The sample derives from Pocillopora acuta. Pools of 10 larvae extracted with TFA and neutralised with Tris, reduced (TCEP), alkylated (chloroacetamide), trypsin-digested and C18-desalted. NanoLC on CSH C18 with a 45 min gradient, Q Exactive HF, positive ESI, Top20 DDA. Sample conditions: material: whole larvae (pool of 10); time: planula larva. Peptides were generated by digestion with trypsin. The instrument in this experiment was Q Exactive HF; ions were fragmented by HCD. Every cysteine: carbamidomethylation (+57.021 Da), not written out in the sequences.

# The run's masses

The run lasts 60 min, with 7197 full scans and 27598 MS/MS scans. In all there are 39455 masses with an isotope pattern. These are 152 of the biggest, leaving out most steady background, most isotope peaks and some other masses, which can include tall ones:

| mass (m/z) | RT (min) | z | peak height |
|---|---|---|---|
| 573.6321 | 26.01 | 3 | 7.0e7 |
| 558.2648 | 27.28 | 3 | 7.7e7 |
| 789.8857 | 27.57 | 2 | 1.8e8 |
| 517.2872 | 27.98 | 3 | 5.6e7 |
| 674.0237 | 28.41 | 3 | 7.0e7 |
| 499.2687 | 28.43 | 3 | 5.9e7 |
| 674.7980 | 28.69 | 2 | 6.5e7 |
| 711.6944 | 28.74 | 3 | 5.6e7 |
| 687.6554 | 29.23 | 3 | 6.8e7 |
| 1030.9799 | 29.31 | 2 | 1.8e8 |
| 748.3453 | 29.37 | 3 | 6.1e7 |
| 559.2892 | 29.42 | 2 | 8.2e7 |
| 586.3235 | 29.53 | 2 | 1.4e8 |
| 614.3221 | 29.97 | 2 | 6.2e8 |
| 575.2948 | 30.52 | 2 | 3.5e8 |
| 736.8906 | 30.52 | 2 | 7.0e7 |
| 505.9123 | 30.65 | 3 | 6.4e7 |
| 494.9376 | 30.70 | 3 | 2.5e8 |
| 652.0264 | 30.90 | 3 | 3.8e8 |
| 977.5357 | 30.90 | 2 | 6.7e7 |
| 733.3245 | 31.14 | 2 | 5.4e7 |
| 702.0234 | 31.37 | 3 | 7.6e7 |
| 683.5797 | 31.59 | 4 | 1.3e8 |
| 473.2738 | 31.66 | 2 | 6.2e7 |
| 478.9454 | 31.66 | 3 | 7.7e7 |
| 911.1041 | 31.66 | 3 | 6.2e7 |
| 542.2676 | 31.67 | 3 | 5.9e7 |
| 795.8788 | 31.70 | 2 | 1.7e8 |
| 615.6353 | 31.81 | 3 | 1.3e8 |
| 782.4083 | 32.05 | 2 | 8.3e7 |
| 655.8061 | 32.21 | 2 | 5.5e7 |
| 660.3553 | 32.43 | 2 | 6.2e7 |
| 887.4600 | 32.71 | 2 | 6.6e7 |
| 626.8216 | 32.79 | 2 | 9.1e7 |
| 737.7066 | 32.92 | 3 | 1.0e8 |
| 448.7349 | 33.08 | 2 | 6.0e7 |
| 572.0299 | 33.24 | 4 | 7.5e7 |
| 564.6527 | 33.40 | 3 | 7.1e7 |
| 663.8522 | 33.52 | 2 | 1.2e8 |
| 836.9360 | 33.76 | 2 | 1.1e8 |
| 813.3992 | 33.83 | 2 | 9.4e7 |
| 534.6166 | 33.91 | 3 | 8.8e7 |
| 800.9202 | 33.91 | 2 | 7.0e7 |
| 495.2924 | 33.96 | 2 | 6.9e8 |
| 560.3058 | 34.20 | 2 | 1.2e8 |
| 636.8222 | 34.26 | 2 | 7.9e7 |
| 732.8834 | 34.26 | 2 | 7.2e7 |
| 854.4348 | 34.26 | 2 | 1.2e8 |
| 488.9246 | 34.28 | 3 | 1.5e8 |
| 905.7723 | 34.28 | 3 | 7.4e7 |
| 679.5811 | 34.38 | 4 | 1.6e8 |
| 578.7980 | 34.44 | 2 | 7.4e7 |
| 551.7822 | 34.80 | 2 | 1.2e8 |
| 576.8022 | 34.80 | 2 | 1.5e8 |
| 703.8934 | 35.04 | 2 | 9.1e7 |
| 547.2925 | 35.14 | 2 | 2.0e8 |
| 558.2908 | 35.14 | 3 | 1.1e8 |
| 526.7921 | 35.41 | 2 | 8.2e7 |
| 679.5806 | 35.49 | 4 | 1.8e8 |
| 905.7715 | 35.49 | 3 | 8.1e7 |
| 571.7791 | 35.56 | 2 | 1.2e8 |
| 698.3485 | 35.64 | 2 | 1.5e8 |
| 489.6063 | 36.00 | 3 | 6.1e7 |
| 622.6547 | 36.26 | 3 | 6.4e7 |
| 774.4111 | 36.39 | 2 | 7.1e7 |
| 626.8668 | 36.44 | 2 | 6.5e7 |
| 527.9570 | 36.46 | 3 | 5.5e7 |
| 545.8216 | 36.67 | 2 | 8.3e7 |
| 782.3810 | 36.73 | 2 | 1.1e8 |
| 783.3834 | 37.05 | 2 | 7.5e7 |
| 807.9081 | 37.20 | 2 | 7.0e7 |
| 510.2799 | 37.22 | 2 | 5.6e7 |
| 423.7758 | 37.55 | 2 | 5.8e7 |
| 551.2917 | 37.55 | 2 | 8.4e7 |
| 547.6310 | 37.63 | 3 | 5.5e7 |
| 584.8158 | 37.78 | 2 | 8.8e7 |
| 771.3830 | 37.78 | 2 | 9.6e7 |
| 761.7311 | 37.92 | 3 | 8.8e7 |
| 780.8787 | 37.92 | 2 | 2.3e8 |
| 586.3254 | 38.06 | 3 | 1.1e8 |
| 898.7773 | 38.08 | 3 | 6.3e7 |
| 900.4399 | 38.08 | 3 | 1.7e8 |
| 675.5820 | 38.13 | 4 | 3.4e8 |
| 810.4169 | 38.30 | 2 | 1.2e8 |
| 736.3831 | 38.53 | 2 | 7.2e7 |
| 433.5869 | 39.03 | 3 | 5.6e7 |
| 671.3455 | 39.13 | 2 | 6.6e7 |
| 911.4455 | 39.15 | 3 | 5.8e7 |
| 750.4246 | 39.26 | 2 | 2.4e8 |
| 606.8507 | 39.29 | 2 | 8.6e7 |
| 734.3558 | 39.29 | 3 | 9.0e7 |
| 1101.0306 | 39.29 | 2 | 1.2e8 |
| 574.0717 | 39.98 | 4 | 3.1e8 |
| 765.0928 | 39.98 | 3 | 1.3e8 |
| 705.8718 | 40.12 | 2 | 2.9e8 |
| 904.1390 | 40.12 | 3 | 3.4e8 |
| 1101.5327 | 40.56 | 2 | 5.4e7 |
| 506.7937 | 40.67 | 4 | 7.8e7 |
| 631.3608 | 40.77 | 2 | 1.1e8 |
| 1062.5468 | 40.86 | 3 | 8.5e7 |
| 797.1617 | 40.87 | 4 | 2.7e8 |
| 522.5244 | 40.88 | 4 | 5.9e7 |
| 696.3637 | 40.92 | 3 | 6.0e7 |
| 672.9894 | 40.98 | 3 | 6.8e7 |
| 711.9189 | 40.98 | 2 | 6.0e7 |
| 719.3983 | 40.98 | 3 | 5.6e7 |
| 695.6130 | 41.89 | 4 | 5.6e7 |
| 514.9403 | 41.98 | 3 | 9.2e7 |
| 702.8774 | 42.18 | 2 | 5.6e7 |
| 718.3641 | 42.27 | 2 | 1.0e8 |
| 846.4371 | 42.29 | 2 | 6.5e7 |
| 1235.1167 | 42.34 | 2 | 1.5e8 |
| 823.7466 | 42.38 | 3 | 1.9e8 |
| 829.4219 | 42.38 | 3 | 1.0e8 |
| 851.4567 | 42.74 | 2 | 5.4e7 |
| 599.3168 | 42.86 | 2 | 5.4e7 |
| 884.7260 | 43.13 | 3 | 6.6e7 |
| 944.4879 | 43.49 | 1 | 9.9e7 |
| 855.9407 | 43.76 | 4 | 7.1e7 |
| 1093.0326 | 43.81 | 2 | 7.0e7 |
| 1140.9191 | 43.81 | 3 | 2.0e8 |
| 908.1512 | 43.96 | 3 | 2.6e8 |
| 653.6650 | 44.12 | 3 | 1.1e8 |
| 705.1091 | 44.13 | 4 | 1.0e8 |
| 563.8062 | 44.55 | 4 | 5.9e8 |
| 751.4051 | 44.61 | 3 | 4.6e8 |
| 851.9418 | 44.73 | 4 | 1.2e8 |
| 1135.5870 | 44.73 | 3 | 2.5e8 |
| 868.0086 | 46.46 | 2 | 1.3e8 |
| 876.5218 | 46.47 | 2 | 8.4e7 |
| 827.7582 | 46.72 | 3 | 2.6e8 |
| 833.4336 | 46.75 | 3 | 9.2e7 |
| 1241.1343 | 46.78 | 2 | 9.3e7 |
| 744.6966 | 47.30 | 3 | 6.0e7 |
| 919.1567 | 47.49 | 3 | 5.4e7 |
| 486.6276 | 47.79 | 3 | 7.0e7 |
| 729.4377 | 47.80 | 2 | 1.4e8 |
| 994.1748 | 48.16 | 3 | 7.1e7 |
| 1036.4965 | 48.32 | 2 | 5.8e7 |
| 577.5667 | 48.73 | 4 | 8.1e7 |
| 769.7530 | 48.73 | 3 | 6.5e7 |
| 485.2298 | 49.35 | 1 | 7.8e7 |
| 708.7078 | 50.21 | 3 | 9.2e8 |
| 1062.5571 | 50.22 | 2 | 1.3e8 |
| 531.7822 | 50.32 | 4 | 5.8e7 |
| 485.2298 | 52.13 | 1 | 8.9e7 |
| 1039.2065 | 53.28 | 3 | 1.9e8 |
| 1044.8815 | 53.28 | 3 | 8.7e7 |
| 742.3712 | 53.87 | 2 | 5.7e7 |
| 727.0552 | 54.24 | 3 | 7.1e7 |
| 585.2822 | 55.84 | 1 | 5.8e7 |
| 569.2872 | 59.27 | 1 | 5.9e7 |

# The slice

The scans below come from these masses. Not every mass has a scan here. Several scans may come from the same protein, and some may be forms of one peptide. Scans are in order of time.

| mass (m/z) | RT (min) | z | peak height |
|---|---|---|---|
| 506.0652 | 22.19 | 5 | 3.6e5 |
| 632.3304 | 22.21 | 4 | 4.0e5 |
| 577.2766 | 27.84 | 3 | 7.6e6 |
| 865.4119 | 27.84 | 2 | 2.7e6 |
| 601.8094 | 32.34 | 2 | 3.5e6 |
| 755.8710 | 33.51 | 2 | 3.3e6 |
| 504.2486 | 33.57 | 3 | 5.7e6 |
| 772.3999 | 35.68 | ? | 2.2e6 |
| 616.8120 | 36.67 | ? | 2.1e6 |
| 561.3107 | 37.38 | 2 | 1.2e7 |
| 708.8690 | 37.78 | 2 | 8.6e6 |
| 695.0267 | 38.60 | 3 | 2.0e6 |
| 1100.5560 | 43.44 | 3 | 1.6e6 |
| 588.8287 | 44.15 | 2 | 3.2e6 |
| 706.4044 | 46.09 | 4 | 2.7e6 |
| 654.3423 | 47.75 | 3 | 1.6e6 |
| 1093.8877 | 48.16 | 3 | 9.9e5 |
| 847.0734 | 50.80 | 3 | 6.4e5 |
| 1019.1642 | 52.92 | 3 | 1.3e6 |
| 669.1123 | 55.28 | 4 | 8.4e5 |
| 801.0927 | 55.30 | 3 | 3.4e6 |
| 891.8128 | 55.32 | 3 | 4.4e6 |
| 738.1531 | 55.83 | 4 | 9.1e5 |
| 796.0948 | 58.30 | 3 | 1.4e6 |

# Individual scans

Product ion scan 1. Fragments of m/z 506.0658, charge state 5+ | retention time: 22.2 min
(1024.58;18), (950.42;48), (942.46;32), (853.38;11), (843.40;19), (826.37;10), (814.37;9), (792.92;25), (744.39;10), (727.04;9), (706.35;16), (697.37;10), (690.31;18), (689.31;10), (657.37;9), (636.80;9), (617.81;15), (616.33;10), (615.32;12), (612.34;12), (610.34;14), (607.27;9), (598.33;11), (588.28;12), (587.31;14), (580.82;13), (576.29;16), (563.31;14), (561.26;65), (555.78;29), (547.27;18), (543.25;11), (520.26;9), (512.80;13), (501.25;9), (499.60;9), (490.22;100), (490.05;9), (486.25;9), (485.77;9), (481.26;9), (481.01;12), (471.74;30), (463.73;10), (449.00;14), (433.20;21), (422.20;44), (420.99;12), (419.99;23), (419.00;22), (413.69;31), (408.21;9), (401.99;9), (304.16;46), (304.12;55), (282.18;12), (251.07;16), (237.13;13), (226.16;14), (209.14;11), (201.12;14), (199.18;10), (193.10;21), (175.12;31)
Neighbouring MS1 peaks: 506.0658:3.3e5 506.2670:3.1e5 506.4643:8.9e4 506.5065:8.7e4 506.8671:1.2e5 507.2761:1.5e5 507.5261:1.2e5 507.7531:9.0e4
Fragment assignments: 175.12 is y1, 209.14 is internal VH-CO, 226.16 is internal KP, 237.13 is internal VH, 282.18 is internal PAL, 304.16 is y2, 413.69 is b7-NH3++, 422.20 is b7++, 433.20 is y3, 471.74 is b8++, 490.22 is y4, 520.26 is b9++, 543.25 is y5-H2O, 547.27 is b10-NH3++, 555.78 is b10++, 561.26 is y5, 588.28 is y10++, 607.27 is b5, 689.31 is b6-NH3, 690.31 is y6, 706.35 is b6, 744.39 is y13++, 792.92 is y14++, 826.37 is b7-NH3, 843.40 is b7, 942.46 is b8, 950.42 is y8
Leading candidate: KGYEEVHVPALKPKPYEAGEER
Assignment confidence: 0.99
Protein: U5 small nuclear ribonucleoprotein 200 kDa helicase (PMEA_00018922, A0AAU9X7Z4, Pocillopora meandrina)

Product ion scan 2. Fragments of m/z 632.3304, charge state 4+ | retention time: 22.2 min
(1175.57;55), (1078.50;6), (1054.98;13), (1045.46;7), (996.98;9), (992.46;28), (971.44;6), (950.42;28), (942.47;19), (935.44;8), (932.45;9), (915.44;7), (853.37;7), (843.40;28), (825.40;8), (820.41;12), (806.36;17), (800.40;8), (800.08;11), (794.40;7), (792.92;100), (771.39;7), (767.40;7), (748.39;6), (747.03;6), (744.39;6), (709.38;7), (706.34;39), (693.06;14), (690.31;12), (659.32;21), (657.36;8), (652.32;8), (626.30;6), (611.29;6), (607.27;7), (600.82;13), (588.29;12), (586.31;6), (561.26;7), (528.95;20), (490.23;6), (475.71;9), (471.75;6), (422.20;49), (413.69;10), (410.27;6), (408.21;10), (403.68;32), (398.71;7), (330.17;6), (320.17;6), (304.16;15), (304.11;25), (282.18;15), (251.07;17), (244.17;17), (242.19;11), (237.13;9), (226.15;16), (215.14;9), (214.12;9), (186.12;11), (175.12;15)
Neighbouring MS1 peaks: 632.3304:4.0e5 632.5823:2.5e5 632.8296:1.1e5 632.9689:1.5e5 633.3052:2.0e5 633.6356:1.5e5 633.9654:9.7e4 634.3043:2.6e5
The same neutral mass as scan 1, in a different charge state and at about the same time. Shared peaks include that scan's b8, y1, y2, y5, y8, y10++, y13++ and y14++.
Fragment assignments: 175.12 is y1, 186.12 is b2, 226.15 is internal KP, 237.13 is internal VH, 242.19 is internal LK, 282.18 is internal PAL, 304.16 is y2, 410.27 is internal PALK, 413.69 is b7-NH3++, 422.20 is b7++, 475.71 is y8++, 528.95 is y14+++, 561.26 is y5, 588.29 is y10++, 607.27 is b5, 706.34 is b6, 744.39 is y13++, 792.92 is y14++, 800.08 is y21+++, 843.40 is b7, 853.37 is y7, 942.47 is b8, 950.42 is y8, 1175.57 is y10
Leading candidate: KGYEEVHVPALKPKPYEAGEER
Assignment confidence: 0.99
Protein: U5 small nuclear ribonucleoprotein 200 kDa helicase (PMEA_00018922, A0AAU9X7Z4, Pocillopora meandrina)
Likely interfering peptide: YRPAGNM[+15.9949]VGDYAENVPK (3+), giving 244.17 is y2, 320.17 is b2, 657.36 is y6, 659.32 is b6, 806.36 is b7, 935.44 is y8, 992.46 is y9

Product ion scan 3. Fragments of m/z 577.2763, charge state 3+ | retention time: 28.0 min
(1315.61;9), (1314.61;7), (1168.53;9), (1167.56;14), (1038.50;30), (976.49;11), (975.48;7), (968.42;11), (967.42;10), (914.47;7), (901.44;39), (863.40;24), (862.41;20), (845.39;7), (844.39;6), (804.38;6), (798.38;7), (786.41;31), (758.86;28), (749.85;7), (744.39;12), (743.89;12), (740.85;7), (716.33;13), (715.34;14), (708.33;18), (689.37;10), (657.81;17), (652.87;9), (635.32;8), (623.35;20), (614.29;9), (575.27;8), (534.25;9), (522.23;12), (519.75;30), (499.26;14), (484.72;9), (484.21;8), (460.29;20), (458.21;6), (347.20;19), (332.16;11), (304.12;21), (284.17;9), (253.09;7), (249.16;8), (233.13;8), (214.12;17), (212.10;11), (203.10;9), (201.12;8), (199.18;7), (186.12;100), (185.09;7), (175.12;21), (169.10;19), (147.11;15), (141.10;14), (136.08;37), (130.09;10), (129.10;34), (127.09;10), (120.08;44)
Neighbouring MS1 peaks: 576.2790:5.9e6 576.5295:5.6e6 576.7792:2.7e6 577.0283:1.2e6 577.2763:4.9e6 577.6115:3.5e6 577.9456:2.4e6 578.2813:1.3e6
Fragment assignments: 120.08 is F immonium, 136.08 is Y immonium, 175.12 is y1, 185.09 is internal TT-H2O, 186.12 is a2, 201.12 is internal VT, 203.10 is internal TT, 214.12 is b2, 253.09 is internal HD, 347.20 is y3, 460.29 is y4, 519.75 is y8++, 575.27 is y9-H2O++, 623.35 is y5, 657.81 is y10++, 708.33 is y11++, 749.85 is y12-H2O++, 758.86 is y12++, 786.41 is y6, 901.44 is y7, 1038.50 is y8, 1167.56 is y9, 1314.61 is y10, 1315.61 is y10 isotope
Leading candidate: NVTTFEHDYYIATR
Assignment confidence: 0.99
Protein: Guanine nucleotide-binding protein subunit alpha (pdam_00017900, A0A3M6TD61, Pocillopora damicornis)
Likely interfering peptide: NGDRPESPNVM[+15.9949]IIFTDGGTHK (4+), giving 147.11 is y1, 284.17 is y2, 499.26 is y5, 614.29 is y6, 715.34 is y7, 862.41 is y8, 967.42 is b9, 975.48 is y9

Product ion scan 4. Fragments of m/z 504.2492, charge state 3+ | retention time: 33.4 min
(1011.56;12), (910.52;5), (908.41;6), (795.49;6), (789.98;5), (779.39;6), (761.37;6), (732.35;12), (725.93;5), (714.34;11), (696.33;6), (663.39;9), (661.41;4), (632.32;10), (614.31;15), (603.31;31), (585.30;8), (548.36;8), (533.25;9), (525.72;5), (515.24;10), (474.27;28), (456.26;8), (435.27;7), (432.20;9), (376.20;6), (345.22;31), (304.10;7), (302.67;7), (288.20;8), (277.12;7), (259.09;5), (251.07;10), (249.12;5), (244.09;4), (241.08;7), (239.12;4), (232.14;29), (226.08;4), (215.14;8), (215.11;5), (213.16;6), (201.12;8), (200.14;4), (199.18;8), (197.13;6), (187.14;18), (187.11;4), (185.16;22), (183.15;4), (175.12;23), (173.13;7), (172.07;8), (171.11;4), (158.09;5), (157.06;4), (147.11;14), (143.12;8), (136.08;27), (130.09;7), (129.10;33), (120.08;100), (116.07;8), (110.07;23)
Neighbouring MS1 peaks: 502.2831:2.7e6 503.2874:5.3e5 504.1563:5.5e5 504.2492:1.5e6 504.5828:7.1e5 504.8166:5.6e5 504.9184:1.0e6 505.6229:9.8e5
Fragment assignments: 110.07 is H immonium, 120.08 is F immonium, 143.12 is internal IG-CO, 158.09 is y1-NH3, 171.11 is internal IG, 173.13 is internal TV-CO, 175.12 is y1, 201.12 is internal TV, 215.11 is y2-NH3, 232.14 is y2, 239.12 is internal HT, 241.08 is internal EE-H2O, 249.12 is internal FE-CO, 259.09 is internal EE, 277.12 is internal FE, 345.22 is y3, 432.20 is b3, 456.26 is y4-H2O, 474.27 is y4, 515.24 is b4-H2O, 533.25 is b4, 585.30 is y5-H2O, 603.31 is y5, 614.31 is b5-H2O, 632.32 is b5, 714.34 is y6-H2O, 732.35 is y6, 761.37 is b6-H2O, 779.39 is b6
Leading candidate: FFHTVFEEEIGR
Assignment confidence: 0.99
Protein: Eukaryotic translation initiation factor 3 subunit I (pdam_00019945, A0A3M6UR37, Pocillopora damicornis)

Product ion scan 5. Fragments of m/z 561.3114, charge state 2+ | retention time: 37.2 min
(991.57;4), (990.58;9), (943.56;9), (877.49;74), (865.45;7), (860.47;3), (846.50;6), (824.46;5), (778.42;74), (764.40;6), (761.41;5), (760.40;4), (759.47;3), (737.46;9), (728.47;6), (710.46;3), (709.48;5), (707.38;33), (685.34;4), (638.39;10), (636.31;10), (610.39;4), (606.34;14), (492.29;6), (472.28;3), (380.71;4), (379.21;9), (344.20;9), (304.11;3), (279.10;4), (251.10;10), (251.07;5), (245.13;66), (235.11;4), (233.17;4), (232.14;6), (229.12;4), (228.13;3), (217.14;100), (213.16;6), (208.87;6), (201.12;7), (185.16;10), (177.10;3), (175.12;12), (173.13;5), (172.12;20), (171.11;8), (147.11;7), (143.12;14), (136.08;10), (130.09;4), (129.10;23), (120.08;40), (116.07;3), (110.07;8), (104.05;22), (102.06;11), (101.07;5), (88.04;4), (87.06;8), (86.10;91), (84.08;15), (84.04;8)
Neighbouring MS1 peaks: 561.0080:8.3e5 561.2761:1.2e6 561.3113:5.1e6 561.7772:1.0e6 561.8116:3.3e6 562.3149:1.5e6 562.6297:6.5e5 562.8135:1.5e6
Fragment assignments: 86.10 is L/I immonium, 87.06 is N immonium, 104.05 is M immonium, 120.08 is F immonium, 143.12 is internal VA-CO, 171.11 is internal VA, 175.12 is y1, 185.16 is internal LV-CO, 213.16 is internal LV, 217.14 is a2, 228.13 is internal NL, 232.14 is y2, 245.13 is b2, 344.20 is b3, 379.21 is y3, 380.71 is y7-H2O++, 492.29 is y4, 606.34 is y5, 707.38 is y6, 760.40 is y7-H2O, 778.42 is y7, 860.47 is y8-NH3, 877.49 is y8, 990.58 is y9
Leading candidate: MLVATNLFGR
Assignment confidence: 0.99
Protein: RNA helicase (PMEA_00021383, A0AAU9VWE9, Pocillopora meandrina)

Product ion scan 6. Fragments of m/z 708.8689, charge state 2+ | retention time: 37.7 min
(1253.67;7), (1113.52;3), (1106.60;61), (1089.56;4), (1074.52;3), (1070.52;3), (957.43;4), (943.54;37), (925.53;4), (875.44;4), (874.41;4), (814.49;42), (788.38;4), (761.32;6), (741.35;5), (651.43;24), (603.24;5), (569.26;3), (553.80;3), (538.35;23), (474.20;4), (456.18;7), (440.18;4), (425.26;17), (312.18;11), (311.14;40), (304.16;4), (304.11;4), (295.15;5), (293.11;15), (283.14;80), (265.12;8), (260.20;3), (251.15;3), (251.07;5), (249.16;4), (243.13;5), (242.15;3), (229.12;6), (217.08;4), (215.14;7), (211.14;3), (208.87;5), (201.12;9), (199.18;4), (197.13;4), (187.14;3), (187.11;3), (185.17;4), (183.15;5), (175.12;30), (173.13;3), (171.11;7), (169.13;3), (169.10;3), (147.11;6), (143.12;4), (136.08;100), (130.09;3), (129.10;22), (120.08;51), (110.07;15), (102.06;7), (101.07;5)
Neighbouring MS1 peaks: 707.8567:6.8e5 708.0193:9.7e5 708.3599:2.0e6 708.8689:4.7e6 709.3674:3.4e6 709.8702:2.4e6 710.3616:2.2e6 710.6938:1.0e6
Fragment assignments: none made
Leading candidate: no peptide assigned

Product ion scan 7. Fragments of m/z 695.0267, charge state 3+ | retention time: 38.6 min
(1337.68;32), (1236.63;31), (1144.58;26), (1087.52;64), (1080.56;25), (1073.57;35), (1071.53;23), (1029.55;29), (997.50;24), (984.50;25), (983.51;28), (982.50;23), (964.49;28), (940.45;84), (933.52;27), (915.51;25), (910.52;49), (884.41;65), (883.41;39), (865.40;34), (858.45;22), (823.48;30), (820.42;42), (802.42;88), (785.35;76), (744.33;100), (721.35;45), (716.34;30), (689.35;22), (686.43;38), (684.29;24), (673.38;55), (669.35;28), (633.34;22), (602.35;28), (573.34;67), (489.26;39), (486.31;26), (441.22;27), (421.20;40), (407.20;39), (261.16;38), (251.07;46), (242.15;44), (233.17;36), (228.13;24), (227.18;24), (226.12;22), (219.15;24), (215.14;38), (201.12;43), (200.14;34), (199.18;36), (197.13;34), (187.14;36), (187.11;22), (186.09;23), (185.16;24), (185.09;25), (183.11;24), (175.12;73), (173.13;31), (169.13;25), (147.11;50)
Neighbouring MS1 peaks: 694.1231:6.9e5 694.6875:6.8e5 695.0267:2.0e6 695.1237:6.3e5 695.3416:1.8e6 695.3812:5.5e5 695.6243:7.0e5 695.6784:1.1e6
Fragment assignments: 175.12 is y1, 486.31 is y4, 573.34 is y5, 669.35 is y11++, 686.43 is y6, 689.35 is p-NH3+++, 823.48 is y7, 910.52 is y8, 1073.57 is y9, 1236.63 is y10, 1337.68 is y11
Leading candidate: QTAANFLTYYSHISPTIR
Assignment confidence: 0.99
Protein: RRM domain-containing protein (pdam_00012966, A0A3M6TRY4, Pocillopora damicornis)

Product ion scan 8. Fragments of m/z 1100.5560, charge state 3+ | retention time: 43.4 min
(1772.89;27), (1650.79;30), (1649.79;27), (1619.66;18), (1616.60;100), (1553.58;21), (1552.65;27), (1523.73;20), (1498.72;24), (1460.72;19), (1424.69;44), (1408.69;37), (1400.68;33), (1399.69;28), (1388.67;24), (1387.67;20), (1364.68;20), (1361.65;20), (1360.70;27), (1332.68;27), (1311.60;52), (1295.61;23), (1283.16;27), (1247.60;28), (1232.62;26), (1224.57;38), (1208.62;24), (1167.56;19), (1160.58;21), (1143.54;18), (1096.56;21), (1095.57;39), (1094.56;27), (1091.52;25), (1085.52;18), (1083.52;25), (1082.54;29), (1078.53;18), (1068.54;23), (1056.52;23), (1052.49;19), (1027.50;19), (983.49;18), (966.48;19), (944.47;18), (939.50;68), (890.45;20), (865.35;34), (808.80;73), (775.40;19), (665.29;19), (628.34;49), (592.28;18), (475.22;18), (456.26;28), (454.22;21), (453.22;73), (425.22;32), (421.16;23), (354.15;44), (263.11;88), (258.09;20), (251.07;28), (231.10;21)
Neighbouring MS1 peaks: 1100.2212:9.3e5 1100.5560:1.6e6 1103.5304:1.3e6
Fragment assignments: 231.10 is b2, 475.22 is y8-NH3++, 592.28 is y5, 966.48 is y8, 1649.79 is y15, 1650.79 is y15 isotope
Leading candidate: TEFQQVTSEISIGVKPGDEVSVFQVVGECK as its M+3 isotope
Assignment confidence: 0.45
Protein: Uncharacterized protein (pdam_00013932, A0A3M6U8G8, Pocillopora damicornis), if the peptide is right

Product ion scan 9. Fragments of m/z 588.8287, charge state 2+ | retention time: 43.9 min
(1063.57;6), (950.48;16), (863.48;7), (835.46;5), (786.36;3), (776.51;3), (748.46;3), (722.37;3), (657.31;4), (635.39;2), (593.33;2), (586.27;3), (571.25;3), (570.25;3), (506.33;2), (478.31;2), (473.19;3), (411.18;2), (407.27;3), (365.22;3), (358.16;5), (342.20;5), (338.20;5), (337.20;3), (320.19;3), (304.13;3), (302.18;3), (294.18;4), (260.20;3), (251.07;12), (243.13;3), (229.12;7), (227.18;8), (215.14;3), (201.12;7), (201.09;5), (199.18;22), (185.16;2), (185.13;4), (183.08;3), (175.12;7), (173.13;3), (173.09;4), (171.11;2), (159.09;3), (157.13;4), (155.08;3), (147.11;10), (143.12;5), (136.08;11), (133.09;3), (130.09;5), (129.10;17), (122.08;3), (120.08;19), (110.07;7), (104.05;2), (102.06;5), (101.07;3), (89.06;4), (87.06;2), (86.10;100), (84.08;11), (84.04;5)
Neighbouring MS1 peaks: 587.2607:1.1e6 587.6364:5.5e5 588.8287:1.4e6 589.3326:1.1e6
Fragment assignments: 84.04 is E-H2O immonium, 84.08 is K-NH3 immonium, 86.10 is L/I immonium, 102.06 is E immonium, 120.08 is F immonium, 129.10 is y1-H2O, 130.09 is y1-NH3, 147.11 is y1, 157.13 is internal LA-CO, 185.13 is internal LA, 199.18 is a2, 201.12 is internal LD-CO, 215.14 is internal LE-CO, 227.18 is b2, 229.12 is internal LD, 243.13 is internal LE, 294.18 is y2, 342.20 is b3, 358.16 is internal DLE, 473.19 is internal DLED, 478.31 is y4, 593.33 is y5, 722.37 is y6, 835.46 is y7, 950.48 is y8, 1063.57 is y9
Leading candidate: ILDLEDLAFK
Assignment confidence: 0.99
Protein: U5 small nuclear ribonucleoprotein 200 kDa helicase (PMEA_00018922, A0AAU9X7Z4, Pocillopora meandrina)

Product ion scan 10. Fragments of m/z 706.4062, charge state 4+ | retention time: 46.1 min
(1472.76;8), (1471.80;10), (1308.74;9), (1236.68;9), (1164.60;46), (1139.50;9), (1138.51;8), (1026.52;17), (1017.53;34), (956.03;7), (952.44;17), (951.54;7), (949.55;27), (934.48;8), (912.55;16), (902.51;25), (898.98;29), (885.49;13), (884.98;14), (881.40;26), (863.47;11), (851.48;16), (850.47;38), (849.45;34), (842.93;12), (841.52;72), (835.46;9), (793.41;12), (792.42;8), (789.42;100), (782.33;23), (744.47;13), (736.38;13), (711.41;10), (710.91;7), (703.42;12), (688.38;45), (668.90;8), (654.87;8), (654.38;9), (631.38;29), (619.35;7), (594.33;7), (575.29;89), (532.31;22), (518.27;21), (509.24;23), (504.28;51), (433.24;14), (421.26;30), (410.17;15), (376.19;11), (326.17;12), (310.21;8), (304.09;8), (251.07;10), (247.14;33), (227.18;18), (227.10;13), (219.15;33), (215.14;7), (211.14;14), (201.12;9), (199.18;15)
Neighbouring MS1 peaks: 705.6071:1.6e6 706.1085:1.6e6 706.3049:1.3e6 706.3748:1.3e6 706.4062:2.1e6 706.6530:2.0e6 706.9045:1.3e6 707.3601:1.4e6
Fragment assignments: 199.18 is a2, 227.18 is b2, 310.21 is internal PLV, 326.17 is internal PEV, 421.26 is y8++, 433.24 is y4, 532.31 is y5, 631.38 is y6, 744.47 is y7, 792.42 is b7, 841.52 is y8, 849.45 is b15++, 863.47 is b8, 898.98 is b16++, 912.55 is y9, 1026.52 is b9, 1471.80 is b13
Leading candidate: ILVAEHEAYKGFLPEVLAPLVVGTQK as its M+1 isotope
Assignment confidence: 0.99
Protein: Electron transfer flavoprotein subunit alpha (pdam_00013937, A0A3M6U8Q7, Pocillopora damicornis)

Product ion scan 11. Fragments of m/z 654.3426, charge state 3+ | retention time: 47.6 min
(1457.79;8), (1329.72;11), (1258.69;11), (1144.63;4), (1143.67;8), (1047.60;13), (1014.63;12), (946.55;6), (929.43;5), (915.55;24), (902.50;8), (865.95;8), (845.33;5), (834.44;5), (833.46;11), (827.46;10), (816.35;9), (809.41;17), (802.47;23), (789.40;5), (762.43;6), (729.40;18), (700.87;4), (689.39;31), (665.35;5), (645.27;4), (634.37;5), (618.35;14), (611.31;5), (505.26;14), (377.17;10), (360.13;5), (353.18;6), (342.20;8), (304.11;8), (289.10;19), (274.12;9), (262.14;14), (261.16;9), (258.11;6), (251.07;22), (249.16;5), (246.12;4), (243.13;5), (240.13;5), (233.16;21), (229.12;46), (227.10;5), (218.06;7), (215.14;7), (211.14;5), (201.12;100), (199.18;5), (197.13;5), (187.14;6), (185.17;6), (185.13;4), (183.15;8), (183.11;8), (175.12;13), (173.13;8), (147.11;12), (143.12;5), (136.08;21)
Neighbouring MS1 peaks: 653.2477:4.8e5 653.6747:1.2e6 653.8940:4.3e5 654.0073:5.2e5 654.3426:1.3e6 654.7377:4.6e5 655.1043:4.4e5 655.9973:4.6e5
Fragment assignments: 147.11 is y1, 185.13 is internal IA, 201.12 is a2, 218.06 is internal CG, 229.12 is b2, 258.11 is internal AAD, 262.14 is y2, 274.12 is internal LC, 289.10 is internal CGA, 342.20 is b3, 377.17 is y3, 505.26 is y4, 618.35 is y5, 689.39 is y6, 729.40 is y14++, 802.47 is y7, 809.41 is y15++, 816.35 is b8, 865.95 is y16++, 915.55 is y8, 1014.63 is y9, 1143.67 is y10, 1258.69 is y11, 1329.72 is y12, 1457.79 is y14
Leading candidate: DILCGAADEVLIALKDDK as its M+2 isotope
Assignment confidence: 0.99
Protein: U5 small nuclear ribonucleoprotein 200 kDa helicase (PMEA_00018922, A0AAU9X7Z4, Pocillopora meandrina)

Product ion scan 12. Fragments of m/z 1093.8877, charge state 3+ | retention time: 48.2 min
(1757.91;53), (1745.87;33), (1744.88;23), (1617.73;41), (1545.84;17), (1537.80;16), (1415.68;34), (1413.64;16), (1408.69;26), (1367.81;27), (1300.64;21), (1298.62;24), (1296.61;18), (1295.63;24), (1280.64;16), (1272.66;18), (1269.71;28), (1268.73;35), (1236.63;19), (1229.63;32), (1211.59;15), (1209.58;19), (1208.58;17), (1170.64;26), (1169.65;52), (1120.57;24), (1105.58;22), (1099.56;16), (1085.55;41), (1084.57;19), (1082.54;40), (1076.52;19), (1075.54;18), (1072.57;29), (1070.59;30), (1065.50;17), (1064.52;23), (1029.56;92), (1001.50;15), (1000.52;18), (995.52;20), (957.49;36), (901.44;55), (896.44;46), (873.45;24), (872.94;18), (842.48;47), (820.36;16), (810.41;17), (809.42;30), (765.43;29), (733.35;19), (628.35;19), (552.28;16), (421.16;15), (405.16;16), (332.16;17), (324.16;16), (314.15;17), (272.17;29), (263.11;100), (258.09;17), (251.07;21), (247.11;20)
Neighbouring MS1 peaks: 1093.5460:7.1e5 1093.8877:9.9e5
Fragment assignments: 552.28 is y4, 765.43 is b7, 809.42 is y7, 896.44 is y8, 995.52 is y9, 1064.52 is y10-H2O, 1065.50 is y19++, 1082.54 is y10, 1211.59 is y11-H2O, 1229.63 is y11, 1300.64 is y12, 1415.68 is y13
Leading candidate: TLHVSNIPDTATEEELIDAFSVSGTVTEFR as its M+1 isotope
Assignment confidence: 0.90
Protein: RRM domain-containing protein (pdam_00012966, A0A3M6TRY4, Pocillopora damicornis)

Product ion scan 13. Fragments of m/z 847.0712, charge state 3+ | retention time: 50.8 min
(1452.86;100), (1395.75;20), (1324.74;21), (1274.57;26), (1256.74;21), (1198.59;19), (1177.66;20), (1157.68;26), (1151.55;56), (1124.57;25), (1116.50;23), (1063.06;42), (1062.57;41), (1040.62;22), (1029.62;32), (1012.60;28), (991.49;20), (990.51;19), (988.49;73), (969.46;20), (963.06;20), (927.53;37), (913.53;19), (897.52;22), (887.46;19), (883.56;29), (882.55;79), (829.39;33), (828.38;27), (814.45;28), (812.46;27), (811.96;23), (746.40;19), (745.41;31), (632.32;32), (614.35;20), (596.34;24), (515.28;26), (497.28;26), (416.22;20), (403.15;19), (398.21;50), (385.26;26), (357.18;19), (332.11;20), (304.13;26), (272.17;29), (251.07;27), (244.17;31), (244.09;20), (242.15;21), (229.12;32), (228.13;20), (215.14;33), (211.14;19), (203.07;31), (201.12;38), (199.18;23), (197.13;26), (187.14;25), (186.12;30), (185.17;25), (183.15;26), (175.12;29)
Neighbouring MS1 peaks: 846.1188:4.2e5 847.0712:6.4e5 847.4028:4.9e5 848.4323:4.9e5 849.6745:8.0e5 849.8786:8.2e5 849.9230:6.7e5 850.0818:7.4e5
Fragment assignments: 244.17 is y2, 632.32 is b5, 745.41 is b6, 988.49 is b8, 1116.50 is y9, 1151.55 is b9, 1274.57 is y11
Leading candidate: FIHYAIQDYLSAFDDYANFKP as its M+1 isotope
Assignment confidence: 0.90
Protein: Protein-tyrosine-phosphatase (pdam_00023367, A0A3M6TTN1, Pocillopora damicornis)

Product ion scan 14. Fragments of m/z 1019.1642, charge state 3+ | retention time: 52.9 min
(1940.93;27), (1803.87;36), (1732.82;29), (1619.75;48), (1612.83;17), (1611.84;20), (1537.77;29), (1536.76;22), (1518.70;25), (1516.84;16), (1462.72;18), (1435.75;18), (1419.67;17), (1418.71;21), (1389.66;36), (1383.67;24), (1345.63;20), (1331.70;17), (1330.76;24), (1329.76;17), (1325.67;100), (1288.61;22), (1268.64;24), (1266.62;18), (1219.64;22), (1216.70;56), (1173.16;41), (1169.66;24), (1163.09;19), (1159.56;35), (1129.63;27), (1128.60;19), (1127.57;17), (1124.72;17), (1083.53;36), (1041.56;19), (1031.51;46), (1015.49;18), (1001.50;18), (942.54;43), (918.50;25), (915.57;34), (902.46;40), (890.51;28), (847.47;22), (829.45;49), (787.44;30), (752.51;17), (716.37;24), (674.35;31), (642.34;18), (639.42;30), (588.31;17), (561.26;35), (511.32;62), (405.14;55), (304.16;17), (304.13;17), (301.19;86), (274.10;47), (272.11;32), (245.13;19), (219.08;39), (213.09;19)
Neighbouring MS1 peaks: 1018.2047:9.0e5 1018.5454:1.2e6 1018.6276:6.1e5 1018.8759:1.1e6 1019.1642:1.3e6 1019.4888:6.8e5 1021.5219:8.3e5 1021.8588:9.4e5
Fragment assignments: 213.09 is internal DP, 219.08 is b2, 272.11 is b3-H2O, 274.10 is internal SAD, 304.16 is y2, 405.14 is b4, 561.26 is y4, 674.35 is y5, 787.44 is y6, 902.46 is y7, 1031.51 is y8, 1127.57 is y19++, 1159.56 is y9, 1163.09 is y20++, 1219.64 is y21++, 1268.64 is y22-NH3++, 1288.61 is y10, 1325.67 is y23++, 1389.66 is y11, 1418.71 is y25++, 1435.75 is b14, 1518.70 is y12, 1536.76 is b15, 1537.77 is b15 isotope, 1619.75 is y13, 1732.82 is y14, 1803.87 is y15, 1940.93 is y16
Leading candidate: MSADPDLASILHALTETEQEDLIQEER as its M+1 isotope
Assignment confidence: 0.99
Protein: U5 small nuclear ribonucleoprotein 200 kDa helicase (PMEA_00018922, A0AAU9X7Z4, Pocillopora meandrina)

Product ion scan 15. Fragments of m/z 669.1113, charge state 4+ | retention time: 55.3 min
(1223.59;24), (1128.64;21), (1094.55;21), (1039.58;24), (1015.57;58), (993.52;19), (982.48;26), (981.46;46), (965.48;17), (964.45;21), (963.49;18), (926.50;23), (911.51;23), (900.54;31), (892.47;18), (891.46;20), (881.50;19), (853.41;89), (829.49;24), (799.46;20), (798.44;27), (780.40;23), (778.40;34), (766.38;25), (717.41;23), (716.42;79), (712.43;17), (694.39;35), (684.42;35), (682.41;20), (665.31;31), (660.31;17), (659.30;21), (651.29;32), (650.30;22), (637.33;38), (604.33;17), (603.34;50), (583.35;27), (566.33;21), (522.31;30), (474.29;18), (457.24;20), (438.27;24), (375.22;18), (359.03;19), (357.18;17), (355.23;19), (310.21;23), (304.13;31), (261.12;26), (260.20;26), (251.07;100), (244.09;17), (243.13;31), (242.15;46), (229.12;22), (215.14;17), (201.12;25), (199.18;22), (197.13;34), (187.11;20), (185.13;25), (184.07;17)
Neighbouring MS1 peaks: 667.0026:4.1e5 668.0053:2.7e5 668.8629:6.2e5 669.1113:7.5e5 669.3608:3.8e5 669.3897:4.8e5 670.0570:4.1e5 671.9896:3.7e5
Fragment assignments: 242.15 is b3, 355.23 is b4, 357.18 is internal LQD, 522.31 is y4, 583.35 is b6, 637.33 is y5, 682.41 is b7, 766.38 is y6, 853.41 is y7, 881.50 is b9, 964.45 is y8-NH3, 981.46 is y8, 1094.55 is y9, 1223.59 is y10
Leading candidate: VAALLDVAQLQDVIEIQSEDTFVR as its M+1 isotope
Assignment confidence: 0.98
Protein: Electron transfer flavoprotein subunit alpha (pdam_00013937, A0A3M6U8Q7, Pocillopora damicornis)

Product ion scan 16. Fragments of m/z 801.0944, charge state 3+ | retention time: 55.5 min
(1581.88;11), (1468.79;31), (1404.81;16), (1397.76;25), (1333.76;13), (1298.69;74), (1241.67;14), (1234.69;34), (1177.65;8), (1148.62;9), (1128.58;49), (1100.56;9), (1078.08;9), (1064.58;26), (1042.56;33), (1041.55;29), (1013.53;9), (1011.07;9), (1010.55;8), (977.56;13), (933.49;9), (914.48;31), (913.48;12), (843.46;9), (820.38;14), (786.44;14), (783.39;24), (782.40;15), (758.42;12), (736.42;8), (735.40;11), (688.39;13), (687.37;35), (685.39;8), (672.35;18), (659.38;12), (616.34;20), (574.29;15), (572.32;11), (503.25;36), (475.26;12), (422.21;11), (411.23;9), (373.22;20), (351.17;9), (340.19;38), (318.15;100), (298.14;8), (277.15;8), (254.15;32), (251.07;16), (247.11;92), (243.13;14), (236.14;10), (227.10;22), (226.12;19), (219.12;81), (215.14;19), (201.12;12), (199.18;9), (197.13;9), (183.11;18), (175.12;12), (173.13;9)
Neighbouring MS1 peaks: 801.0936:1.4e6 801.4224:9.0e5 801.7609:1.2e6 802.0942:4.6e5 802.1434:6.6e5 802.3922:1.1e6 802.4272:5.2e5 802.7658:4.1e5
Fragment assignments: 173.13 is internal IS-CO, 183.11 is b2-CH4SO, 201.12 is internal IS, 215.14 is internal EL-CO, 219.12 is a2, 227.10 is internal PE, 243.13 is internal EL, 247.11 is b2, 254.15 is b3-CH4SO, 277.15 is internal LY, 298.14 is internal APE, 318.15 is b3, 340.19 is internal PEL, 351.17 is y3, 411.23 is internal APEL, 422.21 is y4, 503.25 is internal PELY, 616.34 is internal PELYI, 672.35 is y6, 687.37 is internal PELYIA, 783.39 is y7-NH3, 820.38 is b7, 913.48 is y8, 933.49 is b8, 1041.55 is y10, 1042.56 is y20++, 1064.58 is y11-CH4SO, 1078.08 is y21++, 1128.58 is y11, 1234.69 is y13-CH4SO, 1241.67 is y12, 1298.69 is y13, 1333.76 is y14-CH4SO, 1397.76 is y14, 1468.79 is y15, 1581.88 is y16
Leading candidate: M[+15.9949]VAPELYIAVGISGAIQHLAGM[+15.9949]K
Assignment confidence: 0.99
Protein: Electron transfer flavoprotein subunit alpha (pdam_00013937, A0A3M6U8Q7, Pocillopora damicornis)

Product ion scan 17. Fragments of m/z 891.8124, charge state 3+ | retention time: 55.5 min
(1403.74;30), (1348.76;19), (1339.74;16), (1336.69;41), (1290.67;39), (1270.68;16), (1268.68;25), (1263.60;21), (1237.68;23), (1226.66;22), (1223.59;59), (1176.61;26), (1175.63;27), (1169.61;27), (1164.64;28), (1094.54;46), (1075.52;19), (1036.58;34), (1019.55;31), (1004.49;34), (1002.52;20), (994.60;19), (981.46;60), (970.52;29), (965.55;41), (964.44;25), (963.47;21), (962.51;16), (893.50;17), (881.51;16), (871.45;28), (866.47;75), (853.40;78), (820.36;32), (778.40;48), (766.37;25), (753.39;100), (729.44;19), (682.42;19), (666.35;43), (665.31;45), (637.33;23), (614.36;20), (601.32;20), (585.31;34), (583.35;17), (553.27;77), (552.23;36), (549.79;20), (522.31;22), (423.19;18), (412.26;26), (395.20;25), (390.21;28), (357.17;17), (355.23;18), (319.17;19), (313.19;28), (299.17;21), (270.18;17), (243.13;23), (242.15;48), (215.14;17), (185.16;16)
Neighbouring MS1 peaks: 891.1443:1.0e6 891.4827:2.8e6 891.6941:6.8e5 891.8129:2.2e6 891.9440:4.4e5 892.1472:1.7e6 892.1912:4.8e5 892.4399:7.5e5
Fragment assignments: 242.15 is b3, 299.17 is internal VAQ, 313.19 is internal AQL, 319.17 is y5++, 355.23 is b4, 357.17 is internal LQD, 412.26 is internal VAQL, 522.31 is y4, 583.35 is b6, 637.33 is y5, 682.42 is b7, 766.37 is y6, 853.40 is y7, 881.51 is b9, 963.47 is y8-H2O, 964.44 is y8-NH3, 981.46 is y8, 994.60 is b10, 1094.54 is y9, 1223.59 is y10, 1237.68 is b12, 1336.69 is y11
Leading candidate: VAALLDVAQLQDVIEIQSEDTFVR as its M+1 isotope
Assignment confidence: 0.99
Protein: Electron transfer flavoprotein subunit alpha (pdam_00013937, A0A3M6U8Q7, Pocillopora damicornis)

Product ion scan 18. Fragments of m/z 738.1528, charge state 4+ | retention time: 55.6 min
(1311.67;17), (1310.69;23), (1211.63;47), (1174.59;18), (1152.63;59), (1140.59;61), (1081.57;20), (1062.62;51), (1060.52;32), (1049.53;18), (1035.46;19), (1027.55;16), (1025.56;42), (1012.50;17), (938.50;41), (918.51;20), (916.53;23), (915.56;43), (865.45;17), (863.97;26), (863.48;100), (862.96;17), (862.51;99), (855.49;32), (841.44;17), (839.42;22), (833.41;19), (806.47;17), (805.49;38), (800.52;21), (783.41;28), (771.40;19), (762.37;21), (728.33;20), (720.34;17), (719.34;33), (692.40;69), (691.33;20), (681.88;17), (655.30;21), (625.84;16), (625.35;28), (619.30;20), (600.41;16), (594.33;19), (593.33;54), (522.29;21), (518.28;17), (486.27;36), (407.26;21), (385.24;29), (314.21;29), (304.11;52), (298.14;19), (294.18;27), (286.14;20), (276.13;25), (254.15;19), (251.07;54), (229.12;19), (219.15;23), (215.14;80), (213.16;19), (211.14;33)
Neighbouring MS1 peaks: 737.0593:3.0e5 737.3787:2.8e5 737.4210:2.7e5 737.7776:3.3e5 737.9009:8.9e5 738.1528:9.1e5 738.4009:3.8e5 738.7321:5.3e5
Fragment assignments: 211.14 is internal PI, 213.16 is internal IV, 215.14 is b2, 229.12 is internal DL, 276.13 is internal FQ, 286.14 is internal VAD, 294.18 is y2, 298.14 is internal PEA, 314.21 is b3, 385.24 is b4, 407.26 is y3, 486.27 is internal PIFQ, 522.29 is y4, 593.33 is y5, 625.35 is b12++, 681.88 is b13++, 692.40 is y6, 805.49 is y7, 841.44 is y15-NH3++, 855.49 is b8, 862.51 is y8, 1025.56 is y9, 1081.57 is b10, 1140.59 is y10, 1152.63 is b11, 1211.63 is y11, 1310.69 is y12
Leading candidate: TIVAINKDPEAPIFQVADYGLVADLFK as its M+2 isotope
Assignment confidence: 0.98
Protein: Electron transfer flavoprotein subunit alpha (pdam_00013937, A0A3M6U8Q7, Pocillopora damicornis)

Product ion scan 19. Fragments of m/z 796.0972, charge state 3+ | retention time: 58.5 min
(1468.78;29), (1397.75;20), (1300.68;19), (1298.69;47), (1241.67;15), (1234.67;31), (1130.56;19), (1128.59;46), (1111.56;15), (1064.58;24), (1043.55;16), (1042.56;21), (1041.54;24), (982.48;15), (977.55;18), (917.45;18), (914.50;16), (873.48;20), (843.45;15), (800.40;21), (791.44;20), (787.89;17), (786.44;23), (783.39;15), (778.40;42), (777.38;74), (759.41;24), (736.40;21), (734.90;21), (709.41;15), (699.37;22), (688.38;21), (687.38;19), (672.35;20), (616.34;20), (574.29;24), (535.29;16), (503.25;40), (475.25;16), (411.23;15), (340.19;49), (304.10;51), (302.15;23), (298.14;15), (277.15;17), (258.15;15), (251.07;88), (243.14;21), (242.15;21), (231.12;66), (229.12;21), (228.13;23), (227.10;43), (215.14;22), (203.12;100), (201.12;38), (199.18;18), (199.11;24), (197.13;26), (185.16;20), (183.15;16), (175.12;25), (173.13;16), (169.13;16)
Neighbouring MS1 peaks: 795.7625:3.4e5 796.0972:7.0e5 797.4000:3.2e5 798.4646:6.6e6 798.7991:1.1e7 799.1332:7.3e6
Fragment assignments: 203.12 is a2, 228.13 is internal AVG, 231.12 is b2, 242.15 is internal GAI, 258.15 is internal GIS, 298.14 is internal APE, 302.15 is b3, 340.19 is internal PEL, 503.25 is internal PELY, 535.29 is y5, 672.35 is y6, 699.37 is y14++, 734.90 is y15++, 736.40 is y7-CH4SO, 783.39 is y7-NH3, 791.44 is y16++, 800.40 is y7, 977.55 is y10-CH4SO, 1041.54 is y10, 1042.56 is y20++, 1064.58 is y11-CH4SO, 1111.56 is y11-NH3, 1128.59 is y11, 1241.67 is y12, 1298.69 is y13, 1397.75 is y14, 1468.78 is y15
Leading candidate: MVAPELYIAVGISGAIQHLAGM[+15.9949]K as its M+1 isotope
Assignment confidence: 0.99
Protein: Electron transfer flavoprotein subunit alpha (pdam_00013937, A0A3M6U8Q7, Pocillopora damicornis)

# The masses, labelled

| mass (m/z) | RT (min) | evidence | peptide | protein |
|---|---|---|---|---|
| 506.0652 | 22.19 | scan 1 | KGYEEVHVPALKPKPYEAGEER | U5 small nuclear ribonucleoprotein 200 kDa helicase (A0AAU9X7Z4) |
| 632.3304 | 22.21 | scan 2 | KGYEEVHVPALKPKPYEAGEER | U5 small nuclear ribonucleoprotein 200 kDa helicase (A0AAU9X7Z4) |
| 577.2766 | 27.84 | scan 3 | NVTTFEHDYYIATR | Guanine nucleotide-binding protein subunit alpha (A0A3M6TD61) |
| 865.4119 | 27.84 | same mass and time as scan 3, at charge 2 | NVTTFEHDYYIATR | Guanine nucleotide-binding protein subunit alpha (A0A3M6TD61) |
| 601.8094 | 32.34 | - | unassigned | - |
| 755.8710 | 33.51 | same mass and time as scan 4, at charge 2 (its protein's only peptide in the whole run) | FFHTVFEEEIGR | Eukaryotic translation initiation factor 3 subunit I (A0A3M6UR37) (rests on one peptide) |
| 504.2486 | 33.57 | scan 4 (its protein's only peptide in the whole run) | FFHTVFEEEIGR | Eukaryotic translation initiation factor 3 subunit I (A0A3M6UR37) (rests on one peptide) |
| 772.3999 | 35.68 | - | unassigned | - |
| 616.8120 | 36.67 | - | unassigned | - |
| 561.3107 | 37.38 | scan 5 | MLVATNLFGR | RNA helicase (A0AAU9VWE9) |
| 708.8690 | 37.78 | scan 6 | unassigned | - |
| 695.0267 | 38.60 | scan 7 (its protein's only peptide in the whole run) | QTAANFLTYYSHISPTIR | RRM domain-containing protein (A0A3M6TRY4) (rests on one peptide) |
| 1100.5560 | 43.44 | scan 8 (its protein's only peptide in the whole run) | TEFQQVTSEISIGVKPGDEVSVFQVVGECK as its M+3 isotope (only a guess) | Uncharacterized protein (A0A3M6U8G8), if the peptide is right (rests on one peptide) |
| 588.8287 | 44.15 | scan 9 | ILDLEDLAFK | U5 small nuclear ribonucleoprotein 200 kDa helicase (A0AAU9X7Z4) |
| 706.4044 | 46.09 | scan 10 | ILVAEHEAYKGFLPEVLAPLVVGTQK as its M+1 isotope | Electron transfer flavoprotein subunit alpha (A0A3M6U8Q7) |
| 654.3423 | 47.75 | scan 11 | DILCGAADEVLIALKDDK as its M+2 isotope | U5 small nuclear ribonucleoprotein 200 kDa helicase (A0AAU9X7Z4) |
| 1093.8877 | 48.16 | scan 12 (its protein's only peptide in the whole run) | TLHVSNIPDTATEEELIDAFSVSGTVTEFR as its M+1 isotope | RRM domain-containing protein (A0A3M6TRY4) (rests on one peptide) |
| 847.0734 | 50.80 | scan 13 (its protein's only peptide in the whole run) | FIHYAIQDYLSAFDDYANFKP as its M+1 isotope | Protein-tyrosine-phosphatase (A0A3M6TTN1) (rests on one peptide) |
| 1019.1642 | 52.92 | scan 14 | MSADPDLASILHALTETEQEDLIQEER as its M+1 isotope | U5 small nuclear ribonucleoprotein 200 kDa helicase (A0AAU9X7Z4) |
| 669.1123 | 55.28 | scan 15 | VAALLDVAQLQDVIEIQSEDTFVR as its M+1 isotope | Electron transfer flavoprotein subunit alpha (A0A3M6U8Q7) |
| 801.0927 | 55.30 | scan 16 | M[+15.9949]VAPELYIAVGISGAIQHLAGM[+15.9949]K | Electron transfer flavoprotein subunit alpha (A0A3M6U8Q7) |
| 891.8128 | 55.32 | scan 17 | VAALLDVAQLQDVIEIQSEDTFVR as its M+1 isotope | Electron transfer flavoprotein subunit alpha (A0A3M6U8Q7) |
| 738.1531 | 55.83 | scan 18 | TIVAINKDPEAPIFQVADYGLVADLFK as its M+2 isotope | Electron transfer flavoprotein subunit alpha (A0A3M6U8Q7) |
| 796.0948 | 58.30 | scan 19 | MVAPELYIAVGISGAIQHLAGM[+15.9949]K as its M+1 isotope | Electron transfer flavoprotein subunit alpha (A0A3M6U8Q7) |

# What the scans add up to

- Scans 1, 2, 9, 11 and 14: 4 peptides of U5 small nuclear ribonucleoprotein 200 kDa helicase (PMEA_00018922, A0AAU9X7Z4, Pocillopora meandrina). These scans cover residues 130-147, 347-373, 402-411 and 434-455 of its 2202 residues.
- Scans 7 and 12: 2 peptides of RRM domain-containing protein (pdam_00012966, A0A3M6TRY4, Pocillopora damicornis). These scans cover residues 90-107 and 445-474 of its 522 residues.
- Scans 10, 15, 16, 17, 18 and 19: 4 peptides of Electron transfer flavoprotein subunit alpha (pdam_00013937, A0A3M6U8Q7, Pocillopora damicornis). These scans cover residues 83-108, 130-153, 277-299 and 303-329 of its 338 residues.